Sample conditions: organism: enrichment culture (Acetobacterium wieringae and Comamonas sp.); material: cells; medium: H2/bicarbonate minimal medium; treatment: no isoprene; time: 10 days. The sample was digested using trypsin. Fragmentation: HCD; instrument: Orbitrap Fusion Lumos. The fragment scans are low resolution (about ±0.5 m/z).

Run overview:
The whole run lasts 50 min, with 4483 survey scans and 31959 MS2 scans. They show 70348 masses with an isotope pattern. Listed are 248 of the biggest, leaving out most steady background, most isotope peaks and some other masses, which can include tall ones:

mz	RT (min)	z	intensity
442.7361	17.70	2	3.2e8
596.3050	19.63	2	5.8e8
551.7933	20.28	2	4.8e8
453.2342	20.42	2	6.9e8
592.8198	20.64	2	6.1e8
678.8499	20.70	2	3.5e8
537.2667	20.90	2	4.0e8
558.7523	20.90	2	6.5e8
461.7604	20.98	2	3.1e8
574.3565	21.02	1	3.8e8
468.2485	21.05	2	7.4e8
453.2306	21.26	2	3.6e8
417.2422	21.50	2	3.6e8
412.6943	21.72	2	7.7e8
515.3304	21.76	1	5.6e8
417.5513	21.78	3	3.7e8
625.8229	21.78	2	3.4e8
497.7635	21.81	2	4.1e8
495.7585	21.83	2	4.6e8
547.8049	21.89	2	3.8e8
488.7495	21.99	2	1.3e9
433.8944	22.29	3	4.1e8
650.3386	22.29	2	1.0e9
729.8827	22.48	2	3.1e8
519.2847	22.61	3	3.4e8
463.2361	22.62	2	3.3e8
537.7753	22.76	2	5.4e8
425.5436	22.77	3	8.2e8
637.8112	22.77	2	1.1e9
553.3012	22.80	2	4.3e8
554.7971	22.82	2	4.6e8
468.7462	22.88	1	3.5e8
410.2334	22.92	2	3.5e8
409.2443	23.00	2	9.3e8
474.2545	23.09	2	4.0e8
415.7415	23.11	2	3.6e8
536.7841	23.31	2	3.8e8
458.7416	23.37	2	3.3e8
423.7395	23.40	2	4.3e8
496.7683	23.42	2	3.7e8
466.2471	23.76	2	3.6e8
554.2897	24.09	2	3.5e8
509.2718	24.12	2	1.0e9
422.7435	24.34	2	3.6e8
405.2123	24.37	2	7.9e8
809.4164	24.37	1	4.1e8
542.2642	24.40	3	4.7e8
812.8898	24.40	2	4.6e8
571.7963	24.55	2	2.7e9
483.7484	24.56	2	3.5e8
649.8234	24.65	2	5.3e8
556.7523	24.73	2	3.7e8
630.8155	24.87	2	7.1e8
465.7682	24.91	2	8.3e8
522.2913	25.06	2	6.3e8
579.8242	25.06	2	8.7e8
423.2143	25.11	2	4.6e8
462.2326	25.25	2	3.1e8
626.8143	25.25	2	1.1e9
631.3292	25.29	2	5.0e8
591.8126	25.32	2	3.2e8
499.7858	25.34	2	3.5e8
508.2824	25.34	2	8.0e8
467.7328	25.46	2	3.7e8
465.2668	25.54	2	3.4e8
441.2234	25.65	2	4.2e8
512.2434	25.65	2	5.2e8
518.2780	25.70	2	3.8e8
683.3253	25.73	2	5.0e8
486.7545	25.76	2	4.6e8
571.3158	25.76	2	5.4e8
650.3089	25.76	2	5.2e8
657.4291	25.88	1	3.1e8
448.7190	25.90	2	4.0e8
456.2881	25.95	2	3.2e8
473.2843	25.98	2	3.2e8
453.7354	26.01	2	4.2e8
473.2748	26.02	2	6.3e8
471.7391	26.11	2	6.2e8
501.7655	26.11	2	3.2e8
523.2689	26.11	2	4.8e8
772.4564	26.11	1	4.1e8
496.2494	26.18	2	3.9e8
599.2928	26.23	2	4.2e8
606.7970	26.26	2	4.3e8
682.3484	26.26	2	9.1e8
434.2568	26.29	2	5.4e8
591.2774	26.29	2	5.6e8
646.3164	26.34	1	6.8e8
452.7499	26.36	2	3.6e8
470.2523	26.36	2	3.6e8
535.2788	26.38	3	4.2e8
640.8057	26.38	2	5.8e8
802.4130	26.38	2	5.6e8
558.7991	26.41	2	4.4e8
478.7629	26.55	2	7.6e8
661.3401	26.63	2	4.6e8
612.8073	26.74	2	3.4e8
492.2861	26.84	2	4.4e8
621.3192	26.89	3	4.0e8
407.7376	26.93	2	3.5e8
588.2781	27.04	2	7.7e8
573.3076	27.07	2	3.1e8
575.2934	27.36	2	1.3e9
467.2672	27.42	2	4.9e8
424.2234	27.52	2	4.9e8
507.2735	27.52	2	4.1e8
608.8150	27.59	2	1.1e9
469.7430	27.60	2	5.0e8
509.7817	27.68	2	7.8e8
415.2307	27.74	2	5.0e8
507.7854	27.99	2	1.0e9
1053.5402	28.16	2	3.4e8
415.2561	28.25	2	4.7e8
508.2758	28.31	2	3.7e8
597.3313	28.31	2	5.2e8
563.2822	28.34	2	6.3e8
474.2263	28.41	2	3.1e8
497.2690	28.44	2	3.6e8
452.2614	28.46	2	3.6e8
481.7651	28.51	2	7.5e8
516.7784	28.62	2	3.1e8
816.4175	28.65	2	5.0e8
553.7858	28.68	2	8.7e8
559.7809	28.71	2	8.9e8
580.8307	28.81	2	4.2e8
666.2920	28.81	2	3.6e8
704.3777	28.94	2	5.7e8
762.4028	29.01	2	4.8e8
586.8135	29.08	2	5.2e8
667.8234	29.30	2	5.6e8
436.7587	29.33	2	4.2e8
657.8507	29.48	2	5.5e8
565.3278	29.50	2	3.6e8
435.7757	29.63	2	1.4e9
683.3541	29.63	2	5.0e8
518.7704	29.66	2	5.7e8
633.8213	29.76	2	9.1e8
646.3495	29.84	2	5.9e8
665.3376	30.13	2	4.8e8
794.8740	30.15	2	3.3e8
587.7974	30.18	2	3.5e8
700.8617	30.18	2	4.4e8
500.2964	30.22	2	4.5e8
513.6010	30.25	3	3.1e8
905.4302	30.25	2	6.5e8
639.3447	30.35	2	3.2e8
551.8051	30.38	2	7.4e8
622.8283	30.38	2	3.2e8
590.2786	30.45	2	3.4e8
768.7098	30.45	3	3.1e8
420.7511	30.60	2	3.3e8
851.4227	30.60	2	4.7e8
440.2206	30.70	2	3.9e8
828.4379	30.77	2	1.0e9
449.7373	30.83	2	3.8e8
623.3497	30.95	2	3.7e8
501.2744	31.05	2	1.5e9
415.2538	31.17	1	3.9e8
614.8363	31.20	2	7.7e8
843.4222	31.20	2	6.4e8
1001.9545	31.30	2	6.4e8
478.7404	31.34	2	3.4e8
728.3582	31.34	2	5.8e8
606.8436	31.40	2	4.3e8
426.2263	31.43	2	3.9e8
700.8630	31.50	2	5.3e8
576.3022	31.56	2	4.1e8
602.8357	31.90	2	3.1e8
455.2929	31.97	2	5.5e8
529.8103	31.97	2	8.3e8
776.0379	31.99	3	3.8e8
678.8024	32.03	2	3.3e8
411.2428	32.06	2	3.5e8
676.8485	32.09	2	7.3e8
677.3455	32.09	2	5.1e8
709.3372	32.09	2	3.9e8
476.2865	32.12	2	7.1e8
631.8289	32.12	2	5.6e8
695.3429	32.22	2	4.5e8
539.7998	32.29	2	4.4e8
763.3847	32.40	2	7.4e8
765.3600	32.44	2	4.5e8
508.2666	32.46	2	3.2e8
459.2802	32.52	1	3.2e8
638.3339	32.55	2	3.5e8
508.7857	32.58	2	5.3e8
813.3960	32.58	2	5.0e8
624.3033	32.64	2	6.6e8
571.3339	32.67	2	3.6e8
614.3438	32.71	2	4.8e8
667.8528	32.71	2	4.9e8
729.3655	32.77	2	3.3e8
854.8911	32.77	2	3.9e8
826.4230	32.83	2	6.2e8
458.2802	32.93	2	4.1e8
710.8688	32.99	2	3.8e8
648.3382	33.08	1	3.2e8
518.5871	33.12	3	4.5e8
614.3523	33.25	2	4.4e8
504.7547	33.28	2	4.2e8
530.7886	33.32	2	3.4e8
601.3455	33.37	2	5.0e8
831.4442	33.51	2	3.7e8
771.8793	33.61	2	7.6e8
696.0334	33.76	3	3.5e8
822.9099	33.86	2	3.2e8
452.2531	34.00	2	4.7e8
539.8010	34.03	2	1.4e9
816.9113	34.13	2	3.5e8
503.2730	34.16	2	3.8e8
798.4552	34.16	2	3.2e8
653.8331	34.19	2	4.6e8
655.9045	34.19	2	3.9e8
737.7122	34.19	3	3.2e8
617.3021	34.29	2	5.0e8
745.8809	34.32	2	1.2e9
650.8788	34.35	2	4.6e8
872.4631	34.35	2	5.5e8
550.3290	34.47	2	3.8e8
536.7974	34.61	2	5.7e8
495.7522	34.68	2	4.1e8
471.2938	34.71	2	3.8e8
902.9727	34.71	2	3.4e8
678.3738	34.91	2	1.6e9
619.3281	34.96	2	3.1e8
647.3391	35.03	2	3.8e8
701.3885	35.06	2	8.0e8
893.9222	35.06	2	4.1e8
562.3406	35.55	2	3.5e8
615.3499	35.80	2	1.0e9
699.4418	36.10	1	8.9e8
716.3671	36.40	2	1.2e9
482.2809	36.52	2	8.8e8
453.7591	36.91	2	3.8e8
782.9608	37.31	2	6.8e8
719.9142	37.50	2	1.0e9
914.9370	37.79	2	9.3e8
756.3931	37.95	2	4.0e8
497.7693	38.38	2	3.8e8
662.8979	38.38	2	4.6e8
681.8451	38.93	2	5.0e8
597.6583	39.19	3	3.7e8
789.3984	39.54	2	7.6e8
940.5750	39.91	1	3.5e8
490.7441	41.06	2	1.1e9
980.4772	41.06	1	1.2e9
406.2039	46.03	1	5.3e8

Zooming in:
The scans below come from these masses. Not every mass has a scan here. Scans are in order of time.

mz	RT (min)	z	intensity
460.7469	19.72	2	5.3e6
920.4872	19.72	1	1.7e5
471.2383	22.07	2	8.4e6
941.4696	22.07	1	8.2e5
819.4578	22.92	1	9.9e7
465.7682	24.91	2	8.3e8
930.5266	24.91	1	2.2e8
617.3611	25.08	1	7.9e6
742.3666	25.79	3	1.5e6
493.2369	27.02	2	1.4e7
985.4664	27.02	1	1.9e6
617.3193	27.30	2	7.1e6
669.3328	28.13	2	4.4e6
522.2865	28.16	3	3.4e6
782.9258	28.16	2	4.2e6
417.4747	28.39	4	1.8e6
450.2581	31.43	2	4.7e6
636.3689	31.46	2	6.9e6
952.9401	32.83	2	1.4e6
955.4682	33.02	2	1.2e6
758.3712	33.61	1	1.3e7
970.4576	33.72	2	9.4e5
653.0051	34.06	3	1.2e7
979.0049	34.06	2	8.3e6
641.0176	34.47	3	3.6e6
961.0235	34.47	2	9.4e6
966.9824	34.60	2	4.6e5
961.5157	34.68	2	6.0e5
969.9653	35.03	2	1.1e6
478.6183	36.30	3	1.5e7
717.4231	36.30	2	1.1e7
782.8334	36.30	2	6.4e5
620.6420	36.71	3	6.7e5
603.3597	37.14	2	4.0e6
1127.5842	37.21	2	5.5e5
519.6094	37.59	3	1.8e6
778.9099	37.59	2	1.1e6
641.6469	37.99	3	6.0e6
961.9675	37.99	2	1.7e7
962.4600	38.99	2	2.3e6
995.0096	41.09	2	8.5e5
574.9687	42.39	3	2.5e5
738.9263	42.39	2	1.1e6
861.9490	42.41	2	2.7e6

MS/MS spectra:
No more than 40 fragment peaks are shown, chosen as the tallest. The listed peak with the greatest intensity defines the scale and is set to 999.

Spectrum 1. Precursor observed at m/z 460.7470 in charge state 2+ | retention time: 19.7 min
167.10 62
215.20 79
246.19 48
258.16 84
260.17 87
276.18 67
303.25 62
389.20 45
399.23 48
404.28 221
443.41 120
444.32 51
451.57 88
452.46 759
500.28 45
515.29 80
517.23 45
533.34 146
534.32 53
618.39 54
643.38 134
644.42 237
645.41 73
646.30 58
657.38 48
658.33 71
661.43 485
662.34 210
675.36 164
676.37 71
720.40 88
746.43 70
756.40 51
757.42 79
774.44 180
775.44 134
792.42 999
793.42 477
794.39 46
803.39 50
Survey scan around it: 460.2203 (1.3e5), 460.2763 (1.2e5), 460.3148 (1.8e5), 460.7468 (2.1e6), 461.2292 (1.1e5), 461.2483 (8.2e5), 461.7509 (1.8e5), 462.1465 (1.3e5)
Matched peaks: 246.19 [y2 +VK]; 303.25 [y3 +G]; 404.28 [y4 +T]; 533.34 [y5 +E]; 661.43 [y6 +Q]; 792.42 [y7 +M]; 260.17 [b2 +KM]; 517.23 [b4 +QE]; 618.39 [b5 +T]; 675.36 [b6 +G]; 774.44 [b7 +V]; 515.29 [y5-H2O]; 258.16 [y5-H2O++]; 643.38 [y6-H2O]; 644.42 [y6-NH3]; 500.28 [b4-NH3]; 657.38 [b6-H2O]; 658.33 [b6-NH3]; 756.40 [b7-H2O]; 757.42 [b7-NH3]; 746.43 [a7]; 451.57 [parent-H2O++]; 534.32 [y5 iso1]; 645.41 [y6-NH3 iso1]; 662.34 [y6 iso1]; 676.37 [b6 iso1]; 793.42 [y7 iso1]
Peptide matches: {"KMQETGVK": 0.99}

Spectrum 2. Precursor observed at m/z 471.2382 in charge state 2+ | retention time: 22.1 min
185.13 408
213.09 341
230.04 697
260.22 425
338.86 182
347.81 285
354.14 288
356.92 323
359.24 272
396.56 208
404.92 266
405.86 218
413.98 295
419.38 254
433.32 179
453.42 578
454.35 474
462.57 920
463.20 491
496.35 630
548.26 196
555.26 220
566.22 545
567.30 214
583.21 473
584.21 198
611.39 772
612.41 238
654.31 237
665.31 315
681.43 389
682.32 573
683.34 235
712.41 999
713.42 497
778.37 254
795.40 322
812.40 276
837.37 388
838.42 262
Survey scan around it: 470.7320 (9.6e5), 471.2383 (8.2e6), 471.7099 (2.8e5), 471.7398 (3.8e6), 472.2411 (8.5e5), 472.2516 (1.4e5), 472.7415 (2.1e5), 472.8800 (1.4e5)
Matched peaks: 260.22 [y2 +LK]; 359.24 [y3 +V]; 496.35 [y4 +H]; 611.39 [y5 +D]; 712.41 [y6 +T]; 356.92 [y6++]; 413.98 [y7++ +N]; 230.04 [b2 +DN]; 583.21 [b5 +TDH]; 682.32 [b6 +V]; 795.40 [b7 +L]; 347.81 [y6-H2O++]; 404.92 [y7-H2O++]; 213.09 [b2-NH3]; 778.37 [b7-NH3]; 555.26 [a5]; 654.31 [a6]; 462.57 [parent-H2O++]; 584.21 [b5 iso1]; 612.41 [y5 iso1]; 683.34 [b6 iso1]; 713.42 [y6 iso1]
Peptide matches: {"DNTDHVLK": 0.99}

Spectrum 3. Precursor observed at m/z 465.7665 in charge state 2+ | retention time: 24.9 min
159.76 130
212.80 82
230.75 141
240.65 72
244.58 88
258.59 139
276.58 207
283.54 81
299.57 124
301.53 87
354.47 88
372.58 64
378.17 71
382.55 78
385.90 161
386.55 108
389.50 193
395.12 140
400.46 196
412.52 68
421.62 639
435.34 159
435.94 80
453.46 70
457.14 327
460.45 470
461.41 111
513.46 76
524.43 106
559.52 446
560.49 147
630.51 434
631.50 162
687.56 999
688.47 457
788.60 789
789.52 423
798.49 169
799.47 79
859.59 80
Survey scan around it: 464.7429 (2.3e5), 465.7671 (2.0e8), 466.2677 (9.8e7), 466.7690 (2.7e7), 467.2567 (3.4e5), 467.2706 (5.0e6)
Matched peaks: 389.50 [y3 +IEK]; 460.45 [y4 +A]; 559.52 [y5 +V]; 630.51 [y6 +A]; 687.56 [y7 +G]; 788.60 [y8 +T]; 395.12 [y8++]; 859.59 [y9 +A]; 385.90 [y8-H2O++]; 453.46 [b6-H2O]; 524.43 [b7-H2O]; 457.14 [parent-H2O++]; 461.41 [y4 iso1]; 560.49 [y5 iso1]; 631.50 [y6 iso1]; 688.47 [y7 iso1]; 789.52 [y8 iso1]
Peptide matches: {"AATGAVAIEK": 0.99}

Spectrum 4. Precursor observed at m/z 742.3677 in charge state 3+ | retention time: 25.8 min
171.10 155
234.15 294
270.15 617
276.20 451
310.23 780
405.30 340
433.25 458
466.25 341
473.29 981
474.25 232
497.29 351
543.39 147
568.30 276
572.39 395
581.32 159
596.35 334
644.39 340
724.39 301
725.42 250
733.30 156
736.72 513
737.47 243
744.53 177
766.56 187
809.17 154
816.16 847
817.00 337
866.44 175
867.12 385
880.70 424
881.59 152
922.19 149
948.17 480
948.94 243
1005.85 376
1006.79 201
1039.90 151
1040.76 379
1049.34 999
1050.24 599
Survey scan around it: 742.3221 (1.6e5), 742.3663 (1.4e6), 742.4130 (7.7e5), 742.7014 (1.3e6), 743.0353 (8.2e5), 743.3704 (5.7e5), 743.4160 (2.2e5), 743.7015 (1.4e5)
Matched peaks: 234.15 [y2 +SK]; 466.25 [y4 +TM]; 581.32 [y5 +D]; 497.29 [y9++]; 816.16 [y15++]; 866.44 [y16++ +T]; 948.17 [y17++ +Y]; 1005.85 [y18++ +D]; 1049.34 [y19++ +S]; 766.56 [b14++]; 880.70 [b16++ +ID]; 733.30 [y7-H2O]; 922.19 [b17-H2O++]; 1039.90 [b19++ or y19-H2O++]; 736.72 [parent-H2O+++]
Peptide matches: {"KSDYTPSRPVTNQGIDTMSK": 0.99}

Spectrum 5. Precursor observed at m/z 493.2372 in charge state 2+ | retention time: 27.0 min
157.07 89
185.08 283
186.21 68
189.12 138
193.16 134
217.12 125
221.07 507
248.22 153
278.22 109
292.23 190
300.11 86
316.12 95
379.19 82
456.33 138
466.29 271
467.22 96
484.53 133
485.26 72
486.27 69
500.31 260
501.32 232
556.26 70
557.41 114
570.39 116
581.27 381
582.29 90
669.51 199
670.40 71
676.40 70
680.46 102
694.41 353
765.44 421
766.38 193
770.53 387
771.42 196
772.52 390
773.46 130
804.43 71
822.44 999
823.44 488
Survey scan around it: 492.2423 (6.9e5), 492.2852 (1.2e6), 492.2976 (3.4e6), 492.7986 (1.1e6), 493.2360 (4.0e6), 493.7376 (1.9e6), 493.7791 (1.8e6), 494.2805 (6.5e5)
Matched peaks: 248.22 [y2 +TK]; 379.19 [y3 +M]; 466.29 [y4 +S]; 581.27 [y5 +D]; 694.41 [y6 +I]; 765.44 [y7 +A]; 822.44 [y8 +G]; 221.07 [b2 +YG]; 292.23 [b3 +A]; 676.40 [y6-H2O]; 804.43 [y8-H2O]; 193.16 [a2]; 484.53 [parent-H2O++]; 467.22 [y4 iso1]; 582.29 [y5 iso1]; 766.38 [y7 iso1]; 823.44 [y8 iso1]
Peptide matches: {"YGAIDSMTK": 0.99}

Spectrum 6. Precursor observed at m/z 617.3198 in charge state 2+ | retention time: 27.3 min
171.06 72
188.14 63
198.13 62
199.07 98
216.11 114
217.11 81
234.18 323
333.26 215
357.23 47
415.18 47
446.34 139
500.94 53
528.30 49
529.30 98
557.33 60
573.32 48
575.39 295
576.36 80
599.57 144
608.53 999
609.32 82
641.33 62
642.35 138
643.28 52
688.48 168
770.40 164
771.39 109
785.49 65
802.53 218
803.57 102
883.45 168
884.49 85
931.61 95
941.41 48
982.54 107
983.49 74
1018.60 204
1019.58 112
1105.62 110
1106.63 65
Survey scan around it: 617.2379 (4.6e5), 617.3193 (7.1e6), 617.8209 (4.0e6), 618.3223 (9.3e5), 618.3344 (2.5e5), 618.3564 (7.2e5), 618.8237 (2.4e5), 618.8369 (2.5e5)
Matched peaks: 234.18 [y2 +SK]; 333.26 [y3 +V]; 446.34 [y4 +I]; 575.39 [y5 +E]; 688.48 [y6 +I]; 802.53 [y7 +N]; 931.61 [y8 +E]; 1018.60 [y9 +S]; 1105.62 [y10 +S]; 216.11 [b2 +QS]; 557.33 [y5-H2O]; 785.49 [y7-NH3]; 198.13 [b2-H2O]; 199.07 [b2-NH3]; 415.18 [b4-NH3]; 528.30 [b5-H2O]; 529.30 [b5-NH3]; 641.33 [b6-H2O]; 642.35 [b6-NH3]; 770.40 [b7-H2O]; 883.45 [b8-H2O]; 982.54 [b9-H2O]; 188.14 [a2]; 608.53 [parent-H2O++]; 576.36 [y5 iso1]; 643.28 [b6-NH3 iso1]; 803.57 [y7 iso1]; 884.49 [b8-H2O iso1]; 1019.58 [y9 iso1]; 1106.63 [y10 iso1]
Peptide matches: {"QSSENIEIVSK": 0.99}

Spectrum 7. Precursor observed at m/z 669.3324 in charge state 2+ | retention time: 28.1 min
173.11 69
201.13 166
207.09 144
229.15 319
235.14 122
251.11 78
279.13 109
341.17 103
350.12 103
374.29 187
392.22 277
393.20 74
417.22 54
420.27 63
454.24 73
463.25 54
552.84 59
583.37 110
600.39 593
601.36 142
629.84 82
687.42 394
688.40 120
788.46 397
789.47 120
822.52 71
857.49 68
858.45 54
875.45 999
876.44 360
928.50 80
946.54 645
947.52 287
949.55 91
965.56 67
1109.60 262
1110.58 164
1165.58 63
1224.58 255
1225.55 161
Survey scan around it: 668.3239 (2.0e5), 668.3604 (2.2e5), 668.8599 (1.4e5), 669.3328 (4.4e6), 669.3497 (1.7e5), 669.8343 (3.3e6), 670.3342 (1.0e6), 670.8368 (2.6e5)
Matched peaks: 374.29 [y3 +NLK]; 600.39 [y5 +PE]; 687.42 [y6 +S]; 788.46 [y7 +T]; 875.45 [y8 +S]; 946.54 [y9 +A]; 1109.60 [y10 +Y]; 1224.58 [y11 +D]; 229.15 [b2 +ID]; 392.22 [b3 +Y]; 463.25 [b4 +A]; 583.37 [y5-NH3]; 857.49 [y8-H2O]; 928.50 [y9-H2O]; 201.13 [a2]; 393.20 [b3 iso1]; 601.36 [y5 iso1]; 688.40 [y6 iso1]; 789.47 [y7 iso1]; 876.44 [y8 iso1]; 947.52 [y9 iso1]; 1110.58 [y10 iso1]; 1225.55 [y11 iso1]
Peptide matches: {"IDYASTSPENLK": 0.99}

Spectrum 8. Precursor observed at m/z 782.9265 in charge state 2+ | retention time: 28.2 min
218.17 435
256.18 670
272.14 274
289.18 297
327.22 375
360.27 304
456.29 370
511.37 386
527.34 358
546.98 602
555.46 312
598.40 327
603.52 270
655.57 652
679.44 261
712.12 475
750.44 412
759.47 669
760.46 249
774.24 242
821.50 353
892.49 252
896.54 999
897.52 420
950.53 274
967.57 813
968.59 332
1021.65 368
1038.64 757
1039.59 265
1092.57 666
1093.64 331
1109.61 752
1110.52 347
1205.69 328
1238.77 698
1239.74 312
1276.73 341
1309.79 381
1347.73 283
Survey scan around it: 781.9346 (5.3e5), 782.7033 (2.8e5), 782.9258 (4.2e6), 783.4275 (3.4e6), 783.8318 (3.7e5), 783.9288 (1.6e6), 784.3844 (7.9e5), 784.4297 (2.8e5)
Matched peaks: 218.17 [y2 +AK]; 289.18 [y3 +A]; 360.27 [y4 +A]; 759.47 [y8]; 896.54 [y9 +H]; 967.57 [y10 +A]; 1038.64 [y11 +A]; 1109.61 [y12 +A]; 555.46 [y12++]; 1238.77 [y13 +E]; 1309.79 [y14 +A]; 655.57 [y14++]; 712.12 [y15++ +L]; 256.18 [b3 +AAL]; 327.22 [b4 +A]; 456.29 [b5 +E]; 527.34 [b6 +A]; 598.40 [b7 +A]; 1092.57 [b12]; 546.98 [b12++]; 1205.69 [b13 +L]; 603.52 [b13++]; 1276.73 [b14 +A]; 1347.73 [b15 +A]; 272.14 [y3-NH3]; 950.53 [y10-NH3]; 774.24 [parent-H2O++]; 760.46 [y8 iso1]; 897.52 [y9 iso1]; 968.59 [y10 iso1]; 1039.59 [y11 iso1]; 1093.64 [b12 iso1]; 1110.52 [y12 iso1]; 1239.74 [y13 iso1]
Peptide matches: {"AALAEAAAHSQALAAAK": 0.99}

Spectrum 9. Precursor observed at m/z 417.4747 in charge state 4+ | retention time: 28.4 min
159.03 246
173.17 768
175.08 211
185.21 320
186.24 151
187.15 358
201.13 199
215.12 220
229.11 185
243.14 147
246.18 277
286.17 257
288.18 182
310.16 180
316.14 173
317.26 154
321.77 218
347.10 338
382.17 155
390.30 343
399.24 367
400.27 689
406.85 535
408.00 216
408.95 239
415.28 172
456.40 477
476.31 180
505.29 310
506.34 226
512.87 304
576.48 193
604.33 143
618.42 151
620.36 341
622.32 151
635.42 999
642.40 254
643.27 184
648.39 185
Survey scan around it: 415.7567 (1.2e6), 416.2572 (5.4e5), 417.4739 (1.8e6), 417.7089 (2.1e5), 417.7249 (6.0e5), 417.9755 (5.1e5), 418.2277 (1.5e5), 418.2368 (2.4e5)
Matched peaks: 390.30 [y3 +SRK]; 505.29 [y4 +D]; 642.40 [y5 +H]; 321.77 [y5++]; 406.85 [y7++ +GI]; 456.40 [y8++ +V]; 512.87 [y9++ +I]; 286.17 [b3 +VGE]; 415.28 [b4 +E]
Peptide matches: {"VGEEVEIVGIHDSRK": 0.99}

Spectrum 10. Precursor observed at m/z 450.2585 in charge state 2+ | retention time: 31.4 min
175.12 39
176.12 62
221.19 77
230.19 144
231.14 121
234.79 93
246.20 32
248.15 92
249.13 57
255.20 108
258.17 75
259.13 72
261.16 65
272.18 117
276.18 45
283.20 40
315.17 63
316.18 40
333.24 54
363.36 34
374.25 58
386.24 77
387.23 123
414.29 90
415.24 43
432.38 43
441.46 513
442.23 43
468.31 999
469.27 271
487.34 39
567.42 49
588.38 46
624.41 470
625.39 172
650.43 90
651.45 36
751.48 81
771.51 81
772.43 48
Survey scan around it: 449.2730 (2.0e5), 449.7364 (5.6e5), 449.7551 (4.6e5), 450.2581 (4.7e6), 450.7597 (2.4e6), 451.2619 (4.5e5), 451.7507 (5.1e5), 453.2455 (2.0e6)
Matched peaks: 175.12 [y1 +R]; 272.18 [y2 +P]; 468.31 [y4 +PV]; 234.79 [y4++]; 567.42 [y5 +V]; 624.41 [y6 +G]; 771.51 [y7 +F]; 386.24 [y7++]; 276.18 [b2 +QF]; 333.24 [b3 +G]; 432.38 [b4 +V]; 255.20 [y2-NH3]; 258.17 [b2-H2O]; 315.17 [b3-H2O]; 414.29 [b4-H2O]; 248.15 [a2]; 441.46 [parent-H2O++]; 469.27 [y4 iso1]; 625.39 [y6 iso1]; 772.43 [y7 iso1]
Peptide matches: {"QFGVPVPR": 0.99}

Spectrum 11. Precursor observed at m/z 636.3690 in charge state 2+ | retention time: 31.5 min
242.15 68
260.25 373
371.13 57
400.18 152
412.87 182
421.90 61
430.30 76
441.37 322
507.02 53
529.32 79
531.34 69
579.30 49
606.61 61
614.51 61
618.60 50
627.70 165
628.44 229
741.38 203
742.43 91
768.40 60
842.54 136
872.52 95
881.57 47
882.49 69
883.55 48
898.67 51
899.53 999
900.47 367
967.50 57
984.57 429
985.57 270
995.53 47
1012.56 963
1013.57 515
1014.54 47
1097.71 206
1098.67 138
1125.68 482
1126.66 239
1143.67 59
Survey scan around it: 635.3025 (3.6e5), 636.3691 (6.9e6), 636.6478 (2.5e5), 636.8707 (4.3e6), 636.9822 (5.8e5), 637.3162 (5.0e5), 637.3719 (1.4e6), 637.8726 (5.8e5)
Matched peaks: 260.25 [y2 +IK]; 430.30 [y4 +GI]; 531.34 [y5 +T]; 872.52 [y8 +EVL]; 400.18 [b3 +RQD]; 529.32 [b4 +E]; 741.38 [b6 +VL]; 842.54 [b7 +T]; 421.90 [b7++]; 899.53 [b8 +G]; 1012.56 [b9 +I]; 1125.68 [b10 +I]; 242.15 [y2-H2O]; 412.87 [b7-H2O++]; 881.57 [b8-H2O]; 882.49 [b8-NH3]; 995.53 [b9-NH3]; 1097.71 [a10 or y10-H2O]; 627.70 [parent-H2O++]; 742.43 [b6 iso1]; 883.55 [b8-NH3 iso1]; 900.47 [b8 iso1]; 1013.57 [b9 iso1]; 1126.66 [b10 iso1]
Peptide matches: {"RQDEVLTGIIK": 0.99}

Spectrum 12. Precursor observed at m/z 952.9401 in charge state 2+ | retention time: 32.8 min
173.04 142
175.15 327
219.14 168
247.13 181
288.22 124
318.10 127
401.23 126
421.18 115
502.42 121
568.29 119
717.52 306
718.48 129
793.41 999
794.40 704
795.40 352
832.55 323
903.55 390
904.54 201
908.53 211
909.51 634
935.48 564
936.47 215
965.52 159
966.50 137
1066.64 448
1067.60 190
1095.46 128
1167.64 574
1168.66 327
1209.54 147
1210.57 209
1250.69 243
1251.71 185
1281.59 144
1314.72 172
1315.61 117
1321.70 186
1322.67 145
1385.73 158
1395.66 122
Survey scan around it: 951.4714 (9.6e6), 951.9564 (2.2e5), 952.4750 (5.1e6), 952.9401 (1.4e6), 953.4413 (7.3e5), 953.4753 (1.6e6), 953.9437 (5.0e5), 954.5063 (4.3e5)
Matched peaks: -
Peptide matches: no confident match

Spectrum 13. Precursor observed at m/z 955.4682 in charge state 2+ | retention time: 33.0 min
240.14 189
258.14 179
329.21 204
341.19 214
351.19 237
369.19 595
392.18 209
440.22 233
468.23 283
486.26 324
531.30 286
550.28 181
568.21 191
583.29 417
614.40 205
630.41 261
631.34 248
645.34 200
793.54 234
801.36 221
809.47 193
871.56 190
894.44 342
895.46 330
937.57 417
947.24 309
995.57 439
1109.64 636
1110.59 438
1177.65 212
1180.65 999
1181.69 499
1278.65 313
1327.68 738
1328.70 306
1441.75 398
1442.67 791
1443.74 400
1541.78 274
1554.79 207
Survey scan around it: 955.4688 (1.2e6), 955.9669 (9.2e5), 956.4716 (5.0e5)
Matched peaks: 531.30 [y4]; 630.41 [y5 +V]; 793.54 [y6 +Y]; 894.44 [y7 +T]; 995.57 [y8 +T]; 1109.64 [y9 +N]; 1180.65 [y10 +A]; 1327.68 [y11 +F]; 1442.67 [y12 +D]; 1541.78 [y13 +V]; 240.14 [b2 +(-17.03)-QK]; 369.19 [b3 +E]; 468.23 [b4 +V]; 583.29 [b5 +D]; 801.36 [b7 +FA]; 351.19 [b3-H2O]; 550.28 [b10-H2O++]; 341.19 [a3]; 440.22 [a4]; 1110.59 [y9 iso1]; 1181.69 [y10 iso1]; 1328.70 [y11 iso1]; 1443.74 [y12 iso1]
Peptide matches: {"(-17.03)-QKEVDFANTTYVEQVR": 0.99}

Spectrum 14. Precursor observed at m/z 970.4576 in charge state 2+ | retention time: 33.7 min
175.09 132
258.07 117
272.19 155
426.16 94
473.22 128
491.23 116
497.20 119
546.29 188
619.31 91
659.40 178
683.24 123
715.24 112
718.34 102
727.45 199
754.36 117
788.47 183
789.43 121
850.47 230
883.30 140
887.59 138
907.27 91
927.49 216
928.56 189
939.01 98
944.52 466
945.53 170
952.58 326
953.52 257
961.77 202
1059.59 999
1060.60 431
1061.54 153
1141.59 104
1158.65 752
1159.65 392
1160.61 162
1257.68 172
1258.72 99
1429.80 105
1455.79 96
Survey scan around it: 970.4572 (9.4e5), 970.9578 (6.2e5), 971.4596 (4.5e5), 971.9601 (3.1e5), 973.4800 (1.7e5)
Matched peaks: 175.09 [y1 +R]; 546.29 [y6]; 659.40 [y7 +L]; 788.47 [y8 +E]; 887.59 [y9 +V]; 944.52 [y10 +G]; 473.22 [y10++]; 1059.59 [y11 +N(+0.98)]; 1158.65 [y12 +V]; 1257.68 [y13 +V]; 258.07 [b3 +ADA]; 683.24 [b6 +YDM(+15.99)]; 927.49 [y10-NH3]; 1141.59 [y12-NH3]; 754.36 [a7]; 961.77 [parent-H2O++]; 789.43 [y8 iso1]; 945.53 [y10 iso1]; 1060.60 [y11 iso1]; 1159.65 [y12 iso1]; 1258.72 [y13 iso1]
Peptide matches: {"ADAYDM(+15.99)VVN(+0.98)GVELGGGSIR": 0.95}

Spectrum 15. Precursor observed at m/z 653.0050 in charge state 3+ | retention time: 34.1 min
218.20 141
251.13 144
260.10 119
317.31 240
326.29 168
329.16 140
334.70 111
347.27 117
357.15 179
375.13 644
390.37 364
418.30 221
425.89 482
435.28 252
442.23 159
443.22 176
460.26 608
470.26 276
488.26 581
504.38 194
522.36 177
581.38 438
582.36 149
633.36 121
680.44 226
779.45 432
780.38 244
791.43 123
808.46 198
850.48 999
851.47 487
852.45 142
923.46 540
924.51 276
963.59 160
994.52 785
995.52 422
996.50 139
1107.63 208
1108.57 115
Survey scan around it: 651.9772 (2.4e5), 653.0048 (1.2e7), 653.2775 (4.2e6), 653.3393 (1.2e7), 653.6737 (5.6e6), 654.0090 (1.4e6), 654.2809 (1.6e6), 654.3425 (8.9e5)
Matched peaks: 218.20 [y2 +AK]; 347.27 [y3 +E]; 418.30 [y4 +A]; 581.38 [y5 +Y]; 680.44 [y6 +V]; 808.46 [y7 +Q]; 923.46 [y8 +D]; 994.52 [y9 +A]; 1107.63 [y10 +L]; 251.13 [b2 +HI]; 435.28 [b4 +LA]; 522.36 [b5 +S]; 326.29 [b6++ +E]; 779.45 [b7 +Q]; 390.37 [b7++]; 850.48 [b8 +A]; 425.89 [b8++]; 963.59 [b9 +L]; 329.16 [y3-H2O]; 791.43 [y7-NH3]; 504.38 [b5-H2O]; 633.36 [b6-H2O]; 582.36 [y5 iso1]; 780.38 [b7 iso1]; 851.47 [b8 iso1]; 924.51 [y8 iso1]; 995.52 [y9 iso1]; 1108.57 [y10 iso1]
Peptide matches: {"HILASEQALADQVYAEAK": 0.99}

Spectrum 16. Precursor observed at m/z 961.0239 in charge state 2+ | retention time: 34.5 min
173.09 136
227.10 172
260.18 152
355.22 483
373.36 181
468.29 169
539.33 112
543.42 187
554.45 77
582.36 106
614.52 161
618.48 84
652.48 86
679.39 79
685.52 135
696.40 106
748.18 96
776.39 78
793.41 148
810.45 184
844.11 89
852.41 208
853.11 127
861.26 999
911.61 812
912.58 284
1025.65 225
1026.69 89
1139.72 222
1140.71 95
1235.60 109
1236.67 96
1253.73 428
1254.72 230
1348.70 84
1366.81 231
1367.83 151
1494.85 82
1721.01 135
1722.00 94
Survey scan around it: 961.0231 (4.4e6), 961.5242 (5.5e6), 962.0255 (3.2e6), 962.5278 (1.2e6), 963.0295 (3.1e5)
Matched peaks: 260.18 [y2 +LK]; 373.36 [y3 +I]; 543.42 [y5 +GI]; 614.52 [y6 +A]; 685.52 [y7 +A]; 911.61 [y9 +PE]; 1025.65 [y10 +N]; 1139.72 [y11 +N]; 1253.73 [y12 +N]; 1366.81 [y13 +L]; 1494.85 [y14 +Q]; 748.18 [y14++]; 1721.01 [y16 +PE]; 861.26 [y16++]; 554.45 [b10++]; 355.22 [y3-H2O]; 618.48 [y12-H2O++]; 173.09 [a2]; 912.58 [y9 iso1]; 1026.69 [y10 iso1]; 1140.71 [y11 iso1]; 1254.72 [y12 iso1]; 1367.83 [y13 iso1]; 1722.00 [y16 iso1]
Peptide matches: {"TVPEQLNNNPEAAGIILK": 0.99}

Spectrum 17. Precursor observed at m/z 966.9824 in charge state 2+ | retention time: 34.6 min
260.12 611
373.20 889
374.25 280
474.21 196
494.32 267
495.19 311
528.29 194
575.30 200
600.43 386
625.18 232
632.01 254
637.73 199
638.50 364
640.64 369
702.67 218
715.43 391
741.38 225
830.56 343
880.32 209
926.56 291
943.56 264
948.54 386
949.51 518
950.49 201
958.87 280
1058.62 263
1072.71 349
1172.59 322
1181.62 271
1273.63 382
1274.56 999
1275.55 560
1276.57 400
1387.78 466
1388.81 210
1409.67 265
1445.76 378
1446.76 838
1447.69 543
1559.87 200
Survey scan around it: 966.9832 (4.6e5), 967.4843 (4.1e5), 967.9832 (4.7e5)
Matched peaks: 260.12 [y2 +LK]; 373.20 [y3 +L]; 600.43 [y5 +QV]; 715.43 [y6 +D]; 830.56 [y7 +D]; 943.56 [y8 +L]; 1058.62 [y9 +D]; 1172.59 [y10 +N]; 1273.63 [y11 +T]; 637.73 [y11++]; 1387.78 [y12 +N]; 926.56 [y8-NH3]; 528.29 [b5-H2O]; 958.87 [parent-NH3++]; 374.25 [y3 iso1]; 1388.81 [y12 iso1]
Peptide matches: {"GVIEM(+15.99)NTNDLDDQVLLK": 0.99}

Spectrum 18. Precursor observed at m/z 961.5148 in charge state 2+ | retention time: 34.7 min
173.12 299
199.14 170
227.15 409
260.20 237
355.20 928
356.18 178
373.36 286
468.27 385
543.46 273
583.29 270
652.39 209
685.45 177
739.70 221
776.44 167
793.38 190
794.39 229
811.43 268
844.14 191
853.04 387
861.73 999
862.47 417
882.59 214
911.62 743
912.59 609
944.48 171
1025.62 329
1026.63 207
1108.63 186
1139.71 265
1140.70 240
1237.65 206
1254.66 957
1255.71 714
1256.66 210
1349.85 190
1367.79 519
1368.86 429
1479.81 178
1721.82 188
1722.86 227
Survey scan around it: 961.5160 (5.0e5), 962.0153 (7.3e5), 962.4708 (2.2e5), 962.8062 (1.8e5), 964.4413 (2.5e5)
Matched peaks: 260.20 [y2 +LK]; 373.36 [y3 +I]; 543.46 [y5 +GI]; 685.45 [y7 +AA]; 911.62 [y9 +PE]; 1025.62 [y10 +N]; 1139.71 [y11 +N]; 1254.66 [y12 +N(+0.98)]; 1367.79 [y13 +L]; 1721.82 [y16 +PEQ]; 861.73 [y16++]; 1108.63 [b10]; 1237.65 [b11 +E]; 355.20 [y3-H2O]; 468.27 [y4-H2O]; 1349.85 [y13-H2O]; 173.12 [a2]; 356.18 [y3-H2O iso1]; 1026.63 [y10 iso1]; 1140.70 [y11 iso1]; 1255.71 [y12 iso1]; 1368.86 [y13 iso1]; 1722.86 [y16 iso1]
Peptide matches: {"TVPEQLN(+0.98)NNPEAAGIILK": 0.35, "TVPEQLNNN(+0.98)PEAAGIILK": 0.30, "TVPEQLNN(+0.98)NPEAAGIILK": 0.30}
These differ only in where the modification sits.

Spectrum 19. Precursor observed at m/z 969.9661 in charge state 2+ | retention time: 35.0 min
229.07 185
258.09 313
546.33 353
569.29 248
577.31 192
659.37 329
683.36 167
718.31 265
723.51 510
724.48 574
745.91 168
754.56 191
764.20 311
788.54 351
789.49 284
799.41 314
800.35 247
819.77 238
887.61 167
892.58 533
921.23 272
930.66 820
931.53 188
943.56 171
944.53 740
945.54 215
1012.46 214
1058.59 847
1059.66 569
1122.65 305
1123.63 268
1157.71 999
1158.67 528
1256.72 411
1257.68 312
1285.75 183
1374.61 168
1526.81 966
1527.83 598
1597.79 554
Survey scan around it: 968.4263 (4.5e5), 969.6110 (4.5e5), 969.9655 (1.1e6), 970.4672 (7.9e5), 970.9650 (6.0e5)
Compared with scan 14, the neutral mass is about 0.98 Da lighter. Recurring here: that scan's b3, b6, y6, y7, y8, y9 and y10.
Matched peaks: 546.33 [y6]; 659.37 [y7 +L]; 788.54 [y8 +E]; 887.61 [y9 +V]; 944.53 [y10 +G]; 1058.59 [y11 +N]; 1157.71 [y12 +V]; 1256.72 [y13 +V]; 258.09 [b3 +ADA]; 683.36 [b6 +YDM(+15.99)]; 945.54 [y10 iso1]; 1059.66 [y11 iso1]; 1158.67 [y12 iso1]; 1257.68 [y13 iso1]
Peptide matches: {"ADAYDM(+15.99)VVNGVELGGGSIR": 0.99}

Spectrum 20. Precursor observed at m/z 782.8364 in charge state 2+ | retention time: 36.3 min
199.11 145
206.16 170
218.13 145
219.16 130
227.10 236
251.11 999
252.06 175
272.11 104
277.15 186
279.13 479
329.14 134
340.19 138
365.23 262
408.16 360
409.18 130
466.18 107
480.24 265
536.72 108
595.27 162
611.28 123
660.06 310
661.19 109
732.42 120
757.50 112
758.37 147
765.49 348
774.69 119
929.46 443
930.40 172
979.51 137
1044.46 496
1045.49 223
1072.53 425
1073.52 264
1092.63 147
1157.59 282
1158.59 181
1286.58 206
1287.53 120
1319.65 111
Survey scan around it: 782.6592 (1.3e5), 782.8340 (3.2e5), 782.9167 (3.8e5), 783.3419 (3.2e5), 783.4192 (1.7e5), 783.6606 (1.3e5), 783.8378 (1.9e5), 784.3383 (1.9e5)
Matched peaks: 218.13 [y2 +AK]; 365.23 [y3 +F]; 480.24 [y4 +N(+0.98)]; 595.27 [y5 +D]; 758.37 [y6 +Y]; 929.46 [y8 +GN]; 1044.46 [y9 +D]; 1157.59 [y10 +L]; 1286.58 [y11 +E]; 279.13 [b2 +MF]; 408.16 [b3 +E]; 251.11 [a2]; 409.18 [b3 iso1]; 930.40 [y8 iso1]; 1045.49 [y9 iso1]; 1158.59 [y10 iso1]; 1287.53 [y11 iso1]
Peptide matches: {"MFELDGNYDN(+0.98)FAK": 0.98}

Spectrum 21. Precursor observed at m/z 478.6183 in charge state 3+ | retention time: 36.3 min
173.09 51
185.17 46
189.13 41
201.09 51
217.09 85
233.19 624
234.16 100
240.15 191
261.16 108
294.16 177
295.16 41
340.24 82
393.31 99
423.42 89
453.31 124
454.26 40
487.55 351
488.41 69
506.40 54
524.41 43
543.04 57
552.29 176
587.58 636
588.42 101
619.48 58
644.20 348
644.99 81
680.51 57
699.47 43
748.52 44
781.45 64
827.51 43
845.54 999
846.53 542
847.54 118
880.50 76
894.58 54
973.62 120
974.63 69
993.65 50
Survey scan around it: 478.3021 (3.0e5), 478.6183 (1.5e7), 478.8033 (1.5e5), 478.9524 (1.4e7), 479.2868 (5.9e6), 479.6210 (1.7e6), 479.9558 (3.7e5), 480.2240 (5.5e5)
Matched peaks: 294.16 [y2 +FK]; 393.31 [y3 +V]; 506.40 [y4 +L]; 619.48 [y5 +L]; 748.52 [y6 +E]; 845.54 [y7 +P]; 423.42 [y7++]; 973.62 [y8 +K]; 487.55 [y8++]; 552.29 [y9++ +E]; 587.58 [y10++ +A]; 261.16 [b2 +FL]; 827.51 [y7-H2O]; 543.04 [y9-H2O++]; 233.19 [a2]; 644.20 [y11++ or b11++]; 846.53 [y7 iso1]; 974.63 [y8 iso1]
Peptide matches: {"FLAEKPELLVFK": 0.99}

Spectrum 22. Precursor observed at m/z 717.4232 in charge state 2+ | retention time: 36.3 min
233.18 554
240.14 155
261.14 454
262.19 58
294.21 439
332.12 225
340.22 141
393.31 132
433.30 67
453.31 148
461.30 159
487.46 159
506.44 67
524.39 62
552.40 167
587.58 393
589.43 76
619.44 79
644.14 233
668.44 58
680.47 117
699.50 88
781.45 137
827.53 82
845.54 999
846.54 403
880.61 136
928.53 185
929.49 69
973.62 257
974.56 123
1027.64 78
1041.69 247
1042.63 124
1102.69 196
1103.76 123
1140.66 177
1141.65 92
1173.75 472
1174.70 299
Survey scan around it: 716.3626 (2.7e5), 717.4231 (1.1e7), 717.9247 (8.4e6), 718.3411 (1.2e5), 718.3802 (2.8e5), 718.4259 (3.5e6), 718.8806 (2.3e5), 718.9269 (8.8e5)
Same neutral mass as scan 21, in a different charge state and at about the same time. Recurring here: that scan's y2, y3, y4, y5, y7, y8, y8++ and y10++.
Matched peaks: 294.21 [y2 +FK]; 393.31 [y3 +V]; 506.44 [y4 +L]; 619.44 [y5 +L]; 845.54 [y7 +PE]; 973.62 [y8 +K]; 487.46 [y8++]; 1102.69 [y9 +E]; 1173.75 [y10 +A]; 587.58 [y10++]; 644.14 [y11++ +L]; 261.14 [b2 +FL]; 332.12 [b3 +A]; 461.30 [b4 +E]; 589.43 [b5 +K]; 928.53 [b8 +PEL]; 1041.69 [b9 +L]; 1140.66 [b10 +V]; 827.53 [y7-H2O]; 668.44 [b6-H2O]; 233.18 [a2]; 433.30 [a4]; 846.54 [y7 iso1]; 929.49 [b8 iso1]; 974.56 [y8 iso1]; 1042.63 [b9 iso1]; 1103.76 [y9 iso1]; 1141.65 [b10 iso1]; 1174.70 [y10 iso1]
Peptide matches: {"FLAEKPELLVFK": 0.99}

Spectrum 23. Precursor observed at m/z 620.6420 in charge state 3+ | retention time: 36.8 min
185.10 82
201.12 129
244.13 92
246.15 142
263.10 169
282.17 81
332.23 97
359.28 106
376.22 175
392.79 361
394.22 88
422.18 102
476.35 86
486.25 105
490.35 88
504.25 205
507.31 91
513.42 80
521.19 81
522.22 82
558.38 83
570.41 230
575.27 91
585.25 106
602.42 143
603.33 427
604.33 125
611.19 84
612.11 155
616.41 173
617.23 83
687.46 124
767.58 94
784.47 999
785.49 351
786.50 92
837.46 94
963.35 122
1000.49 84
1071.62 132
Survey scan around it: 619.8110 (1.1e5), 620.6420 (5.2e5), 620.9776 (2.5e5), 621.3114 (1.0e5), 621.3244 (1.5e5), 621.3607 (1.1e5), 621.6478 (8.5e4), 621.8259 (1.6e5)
Matched peaks: 616.41 [y5]; 687.46 [y6 +A]; 784.47 [y7 +P]; 392.79 [y7++]; 513.42 [y9++ +QI]; 201.12 [b2 +AE]; 486.25 [b5 +LGD]; 963.35 [b9]; 617.23 [y5 iso1]; 785.49 [y7 iso1]
Peptide matches: {"AELGDFDSQIPADIVNR": 0.90}

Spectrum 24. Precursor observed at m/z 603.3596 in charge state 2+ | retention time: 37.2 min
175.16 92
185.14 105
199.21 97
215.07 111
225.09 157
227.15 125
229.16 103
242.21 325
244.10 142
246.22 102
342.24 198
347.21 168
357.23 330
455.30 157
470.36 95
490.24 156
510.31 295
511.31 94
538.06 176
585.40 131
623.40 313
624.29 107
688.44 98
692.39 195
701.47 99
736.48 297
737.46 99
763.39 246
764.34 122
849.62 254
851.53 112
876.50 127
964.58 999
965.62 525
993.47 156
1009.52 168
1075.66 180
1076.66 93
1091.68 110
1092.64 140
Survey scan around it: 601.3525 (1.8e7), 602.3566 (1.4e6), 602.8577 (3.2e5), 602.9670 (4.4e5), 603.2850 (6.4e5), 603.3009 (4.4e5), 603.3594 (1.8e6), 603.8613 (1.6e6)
Matched peaks: 246.22 [y2 +VK]; 347.21 [y3 +T]; 510.31 [y4 +Y]; 623.40 [y5 +I]; 736.48 [y6 +L]; 849.62 [y7 +L]; 964.58 [y8 +D]; 1092.64 [y9 +Q]; 242.21 [b2 +LQ]; 357.23 [b3 +D]; 470.36 [b4 +L]; 229.16 [y2-NH3]; 1075.66 [y9-NH3]; 225.09 [b2-NH3]; 511.31 [y4 iso1]; 624.29 [y5 iso1]; 737.46 [y6 iso1]; 965.62 [y8 iso1]; 1076.66 [y9-NH3 iso1]
Peptide matches: {"LQDLLIYTVK": 0.99}

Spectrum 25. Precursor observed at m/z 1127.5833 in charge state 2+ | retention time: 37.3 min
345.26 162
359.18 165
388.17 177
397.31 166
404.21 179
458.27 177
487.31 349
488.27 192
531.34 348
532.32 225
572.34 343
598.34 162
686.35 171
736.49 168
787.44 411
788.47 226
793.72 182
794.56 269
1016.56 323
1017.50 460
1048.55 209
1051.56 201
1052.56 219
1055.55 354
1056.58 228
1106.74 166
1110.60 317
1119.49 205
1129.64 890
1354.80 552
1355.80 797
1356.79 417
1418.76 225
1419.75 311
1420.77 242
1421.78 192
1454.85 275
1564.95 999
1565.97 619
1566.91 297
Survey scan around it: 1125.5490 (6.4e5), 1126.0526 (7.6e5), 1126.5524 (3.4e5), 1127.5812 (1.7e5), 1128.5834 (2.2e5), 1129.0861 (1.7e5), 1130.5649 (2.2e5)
Matched peaks: 487.31 [y4]; 1354.80 [y12]; 359.18 [b3 +TQE]; 458.27 [b4 +V]; 686.35 [b6 +LD]; 787.44 [b7 +T]; 1119.49 [parent-NH3++]; 788.47 [b7 iso1]
Peptide matches: {"TQEVLDTIPEINDVTVPQSR": 0.25, "RIFATVM(+15.99)SETGDESLLDLIK": 0.20}
The evidence is split between these peptides.

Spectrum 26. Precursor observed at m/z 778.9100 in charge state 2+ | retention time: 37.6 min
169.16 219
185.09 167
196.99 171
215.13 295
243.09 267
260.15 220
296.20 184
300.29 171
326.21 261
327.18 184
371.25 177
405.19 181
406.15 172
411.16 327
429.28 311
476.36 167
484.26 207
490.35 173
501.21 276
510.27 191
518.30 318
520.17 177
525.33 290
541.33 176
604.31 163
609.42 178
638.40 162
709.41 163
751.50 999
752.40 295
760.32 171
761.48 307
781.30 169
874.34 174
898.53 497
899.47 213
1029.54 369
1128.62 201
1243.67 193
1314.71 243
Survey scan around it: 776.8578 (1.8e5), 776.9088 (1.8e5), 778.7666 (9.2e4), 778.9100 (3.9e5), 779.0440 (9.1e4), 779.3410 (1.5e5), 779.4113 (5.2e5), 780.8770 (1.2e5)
Matched peaks: 484.26 [y4]; 541.33 [y5 +G]; 751.50 [y7 +PI]; 898.53 [y8 +F]; 1029.54 [y9 +M]; 1128.62 [y10 +V]; 1243.67 [y11 +D]; 1314.71 [y12 +A]; 243.09 [b2 +EL]; 429.28 [b4 +AD]; 296.20 [b3-H2O]; 411.16 [b4-H2O]; 510.27 [b5-H2O]; 215.13 [a2]; 752.40 [y7 iso1]; 899.47 [y8 iso1]
Peptide matches: {"ELADVMFPIGHLSK": 0.99}

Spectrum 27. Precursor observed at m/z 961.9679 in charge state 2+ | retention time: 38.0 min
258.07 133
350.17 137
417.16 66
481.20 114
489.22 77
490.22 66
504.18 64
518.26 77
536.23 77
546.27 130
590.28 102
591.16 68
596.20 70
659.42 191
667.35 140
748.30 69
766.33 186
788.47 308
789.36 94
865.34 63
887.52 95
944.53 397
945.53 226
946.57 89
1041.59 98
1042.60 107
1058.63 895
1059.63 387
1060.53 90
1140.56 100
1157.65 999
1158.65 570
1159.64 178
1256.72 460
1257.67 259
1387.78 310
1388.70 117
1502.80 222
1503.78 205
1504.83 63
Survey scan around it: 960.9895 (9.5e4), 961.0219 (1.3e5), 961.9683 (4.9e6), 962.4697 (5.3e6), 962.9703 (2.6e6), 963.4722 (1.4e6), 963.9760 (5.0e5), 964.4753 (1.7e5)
Compared with scan 19, the neutral mass is about 16.00 Da lighter. Recurring here: that scan's y6, y7, y8, y9, y10, y11, y12 and y13. Shifted by that mass: that scan's b6 to 667.35.
Matched peaks: 489.22 [y5]; 546.27 [y6 +G]; 659.42 [y7 +L]; 788.47 [y8 +E]; 887.52 [y9 +V]; 944.53 [y10 +G]; 1058.63 [y11 +N]; 1157.65 [y12 +V]; 1256.72 [y13 +V]; 1387.78 [y14 +M]; 1502.80 [y15 +D]; 258.07 [b3 +ADA]; 536.23 [b5 +YD]; 667.35 [b6 +M]; 766.33 [b7 +V]; 865.34 [b8 +V]; 1041.59 [y11-NH3]; 1140.56 [y12-NH3]; 518.26 [b5-H2O]; 748.30 [b7-H2O]; 789.36 [y8 iso1]; 945.53 [y10 iso1]; 1059.63 [y11 iso1]; 1158.65 [y12 iso1]; 1257.67 [y13 iso1]; 1388.70 [y14 iso1]; 1503.78 [y15 iso1]
Peptide matches: {"ADAYDMVVNGVELGGGSIR": 0.99}

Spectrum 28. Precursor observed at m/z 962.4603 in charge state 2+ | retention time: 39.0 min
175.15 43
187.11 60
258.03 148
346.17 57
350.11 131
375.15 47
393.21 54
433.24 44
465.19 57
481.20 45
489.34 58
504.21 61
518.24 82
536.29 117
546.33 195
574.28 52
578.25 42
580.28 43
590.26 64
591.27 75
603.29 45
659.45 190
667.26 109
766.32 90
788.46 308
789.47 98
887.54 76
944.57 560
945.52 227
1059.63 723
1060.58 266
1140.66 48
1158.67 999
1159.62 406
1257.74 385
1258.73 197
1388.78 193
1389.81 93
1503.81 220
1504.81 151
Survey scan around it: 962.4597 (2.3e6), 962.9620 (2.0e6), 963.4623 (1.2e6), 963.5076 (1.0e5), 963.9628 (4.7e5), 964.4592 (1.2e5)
Relative to scan 27, this peptide measures about 0.98 Da heavier. Recurring here: scan 27's b6, b7, y5, y6, y7, y8, y9 and y10.
Matched peaks: 175.15 [y1 +R]; 375.15 [y3 +SI]; 489.34 [y5 +GG]; 546.33 [y6 +G]; 659.45 [y7 +L]; 788.46 [y8 +E]; 887.54 [y9 +V]; 944.57 [y10 +G]; 1059.63 [y11 +N(+0.98)]; 1158.67 [y12 +V]; 1257.74 [y13 +V]; 1388.78 [y14 +M]; 1503.81 [y15 +D]; 187.11 [b2 +AD]; 258.03 [b3 +A]; 536.29 [b5 +YD]; 667.26 [b6 +M]; 766.32 [b7 +V]; 1140.66 [y12-H2O]; 518.24 [b5-H2O]; 393.21 [a4]; 789.47 [y8 iso1]; 945.52 [y10 iso1]; 1060.58 [y11 iso1]; 1159.62 [y12 iso1]; 1258.73 [y13 iso1]; 1389.81 [y14 iso1]; 1504.81 [y15 iso1]
Peptide matches: {"ADAYDMVVN(+0.98)GVELGGGSIR": 0.98}

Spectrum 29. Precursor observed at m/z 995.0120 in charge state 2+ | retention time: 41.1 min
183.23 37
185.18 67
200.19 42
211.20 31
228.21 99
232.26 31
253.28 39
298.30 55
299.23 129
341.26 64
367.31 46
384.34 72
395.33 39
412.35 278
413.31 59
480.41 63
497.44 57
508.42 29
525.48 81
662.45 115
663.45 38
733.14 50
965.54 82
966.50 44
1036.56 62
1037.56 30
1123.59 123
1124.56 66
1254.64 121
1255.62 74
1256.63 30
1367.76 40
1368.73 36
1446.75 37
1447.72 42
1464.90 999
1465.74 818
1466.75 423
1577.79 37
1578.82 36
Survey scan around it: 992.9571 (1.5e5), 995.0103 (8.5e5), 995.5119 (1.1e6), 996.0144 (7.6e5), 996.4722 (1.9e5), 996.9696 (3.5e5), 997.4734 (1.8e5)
Matched peaks: 232.26 [y2 +GR]; 662.45 [y6]; 965.54 [y9 +GMD]; 1036.56 [y10 +A]; 1123.59 [y11 +S]; 1254.64 [y12 +M]; 1367.76 [y13 +I]; 1464.90 [y14 +P]; 733.14 [y14++]; 1577.79 [y15 +I]; 185.18 [b2 +IA]; 298.30 [b3 +L]; 412.35 [b4 +N]; 525.48 [b5 +I]; 1446.75 [y14-H2O]; 1447.72 [y14-NH3]; 395.33 [b4-NH3]; 508.42 [b5-NH3]; 384.34 [a4]; 497.44 [a5]; 413.31 [b4 iso1]; 663.45 [y6 iso1]; 966.50 [y9 iso1]; 1037.56 [y10 iso1]; 1124.56 [y11 iso1]; 1255.62 [y12 iso1]; 1368.73 [y13 iso1]; 1465.74 [y14 iso1]; 1578.82 [y15 iso1]
Peptide matches: {"IALNIPIMSAGMDTVTEGR": 0.99}

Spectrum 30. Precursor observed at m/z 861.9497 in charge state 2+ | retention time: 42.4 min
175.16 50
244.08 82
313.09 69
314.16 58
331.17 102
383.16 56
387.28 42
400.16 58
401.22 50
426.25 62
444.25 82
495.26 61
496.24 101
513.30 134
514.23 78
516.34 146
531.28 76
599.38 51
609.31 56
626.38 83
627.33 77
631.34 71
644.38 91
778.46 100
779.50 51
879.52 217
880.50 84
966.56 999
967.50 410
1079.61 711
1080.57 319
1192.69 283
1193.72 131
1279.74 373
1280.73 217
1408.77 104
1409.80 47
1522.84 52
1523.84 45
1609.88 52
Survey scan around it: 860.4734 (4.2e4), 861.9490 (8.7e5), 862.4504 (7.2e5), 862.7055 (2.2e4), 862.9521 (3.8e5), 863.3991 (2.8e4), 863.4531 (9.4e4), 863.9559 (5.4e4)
Matched peaks: 175.16 [y1 +R]; 387.28 [y3 +VL]; 516.34 [y4 +E]; 631.34 [y5 +D]; 778.46 [y6 +F]; 879.52 [y7 +T]; 966.56 [y8 +S]; 1079.61 [y9 +I]; 1192.69 [y10 +L]; 1279.74 [y11 +S]; 1408.77 [y12 +E]; 1522.84 [y13 +N]; 1609.88 [y14 +S]; 444.25 [b4]; 531.28 [b5 +S]; 644.38 [b6 +L]; 426.25 [b4-H2O]; 513.30 [b5-H2O]; 626.38 [b6-H2O]; 779.50 [y6 iso1]; 880.50 [y7 iso1]; 967.50 [y8 iso1]; 1080.57 [y9 iso1]; 1193.72 [y10 iso1]; 1280.73 [y11 iso1]; 1409.80 [y12 iso1]; 1523.84 [y13 iso1]
Peptide matches: {"ISNESLISTFDEVLR": 0.99}

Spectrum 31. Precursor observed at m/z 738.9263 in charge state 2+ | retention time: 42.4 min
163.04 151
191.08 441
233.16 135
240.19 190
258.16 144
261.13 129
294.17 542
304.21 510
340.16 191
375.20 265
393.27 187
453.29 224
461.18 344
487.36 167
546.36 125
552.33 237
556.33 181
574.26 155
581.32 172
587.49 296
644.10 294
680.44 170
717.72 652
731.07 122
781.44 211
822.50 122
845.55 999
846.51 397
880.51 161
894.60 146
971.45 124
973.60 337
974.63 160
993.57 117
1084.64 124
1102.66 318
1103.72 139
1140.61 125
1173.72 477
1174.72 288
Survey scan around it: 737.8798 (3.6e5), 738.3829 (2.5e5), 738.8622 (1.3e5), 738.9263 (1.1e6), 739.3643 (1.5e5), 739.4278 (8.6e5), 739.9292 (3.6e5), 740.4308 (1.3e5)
Relative to scan 21, the neutral mass is about 43.00 Da heavier. Shared peaks include that scan's y2, y3, y7, y8, y8++ and y10++. Moved by the same mass: that scan's b2 to 304.21.
Matched peaks: 294.17 [y2 +FK]; 393.27 [y3 +V]; 845.55 [y7]; 973.60 [y8 +K]; 487.36 [y8++]; 1102.66 [y9 +E]; 1173.72 [y10 +A]; 587.49 [y10++]; 644.10 [y11++ +L]; 191.08 [b1 +(+43.01)-F]; 304.21 [b2 +L]; 375.20 [b3 +A]; 971.45 [b8]; 1084.64 [b9 +L]; 163.04 [a1]; 846.51 [y7 iso1]; 974.63 [y8 iso1]; 1103.72 [y9 iso1]; 1174.72 [y10 iso1]
Peptide matches: {"(+43.01)-FLAEKPELLVFK": 0.85}

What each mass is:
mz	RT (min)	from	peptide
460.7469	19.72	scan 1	KMQETGVK
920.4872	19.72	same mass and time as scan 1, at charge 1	KMQETGVK
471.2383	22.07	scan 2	DNTDHVLK
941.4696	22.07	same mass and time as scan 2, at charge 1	DNTDHVLK
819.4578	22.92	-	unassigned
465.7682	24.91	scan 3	AATGAVAIEK
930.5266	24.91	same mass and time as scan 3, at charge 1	AATGAVAIEK
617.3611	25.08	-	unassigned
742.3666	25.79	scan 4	KSDYTPSRPVTNQGIDTMSK
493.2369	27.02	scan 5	YGAIDSMTK
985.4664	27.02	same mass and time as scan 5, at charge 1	YGAIDSMTK
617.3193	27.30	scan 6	QSSENIEIVSK
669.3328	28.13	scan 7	IDYASTSPENLK
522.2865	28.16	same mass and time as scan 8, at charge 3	AALAEAAAHSQALAAAK
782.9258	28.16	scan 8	AALAEAAAHSQALAAAK
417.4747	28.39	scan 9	VGEEVEIVGIHDSRK
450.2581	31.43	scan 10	QFGVPVPR
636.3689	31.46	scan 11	RQDEVLTGIIK
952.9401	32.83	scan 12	unassigned
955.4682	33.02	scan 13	(-17.03)-QKEVDFANTTYVEQVR
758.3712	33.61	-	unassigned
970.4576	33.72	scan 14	ADAYDM(+15.99)VVN(+0.98)GVELGGGSIR
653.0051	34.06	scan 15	HILASEQALADQVYAEAK
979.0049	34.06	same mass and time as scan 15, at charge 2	HILASEQALADQVYAEAK
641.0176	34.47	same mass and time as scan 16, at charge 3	TVPEQLNNNPEAAGIILK
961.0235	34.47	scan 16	TVPEQLNNNPEAAGIILK
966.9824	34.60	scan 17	GVIEM(+15.99)NTNDLDDQVLLK
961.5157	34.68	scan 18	TVPEQLN(+0.98)NNPEAAGIILK (site uncertain)
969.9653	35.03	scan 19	ADAYDM(+15.99)VVNGVELGGGSIR
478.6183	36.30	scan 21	FLAEKPELLVFK
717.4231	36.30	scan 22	FLAEKPELLVFK
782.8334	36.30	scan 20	MFELDGNYDN(+0.98)FAK
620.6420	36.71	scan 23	AELGDFDSQIPADIVNR
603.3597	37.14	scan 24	LQDLLIYTVK
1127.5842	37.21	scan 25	TQEVLDTIPEINDVTVPQSR (only a guess)
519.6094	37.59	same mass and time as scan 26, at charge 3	ELADVMFPIGHLSK
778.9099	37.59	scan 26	ELADVMFPIGHLSK
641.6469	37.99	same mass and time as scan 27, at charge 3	ADAYDMVVNGVELGGGSIR
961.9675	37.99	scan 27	ADAYDMVVNGVELGGGSIR
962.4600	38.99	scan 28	ADAYDMVVN(+0.98)GVELGGGSIR
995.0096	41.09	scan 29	IALNIPIMSAGMDTVTEGR
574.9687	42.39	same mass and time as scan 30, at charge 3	ISNESLISTFDEVLR
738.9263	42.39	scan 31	(+43.01)-FLAEKPELLVFK
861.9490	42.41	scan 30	ISNESLISTFDEVLR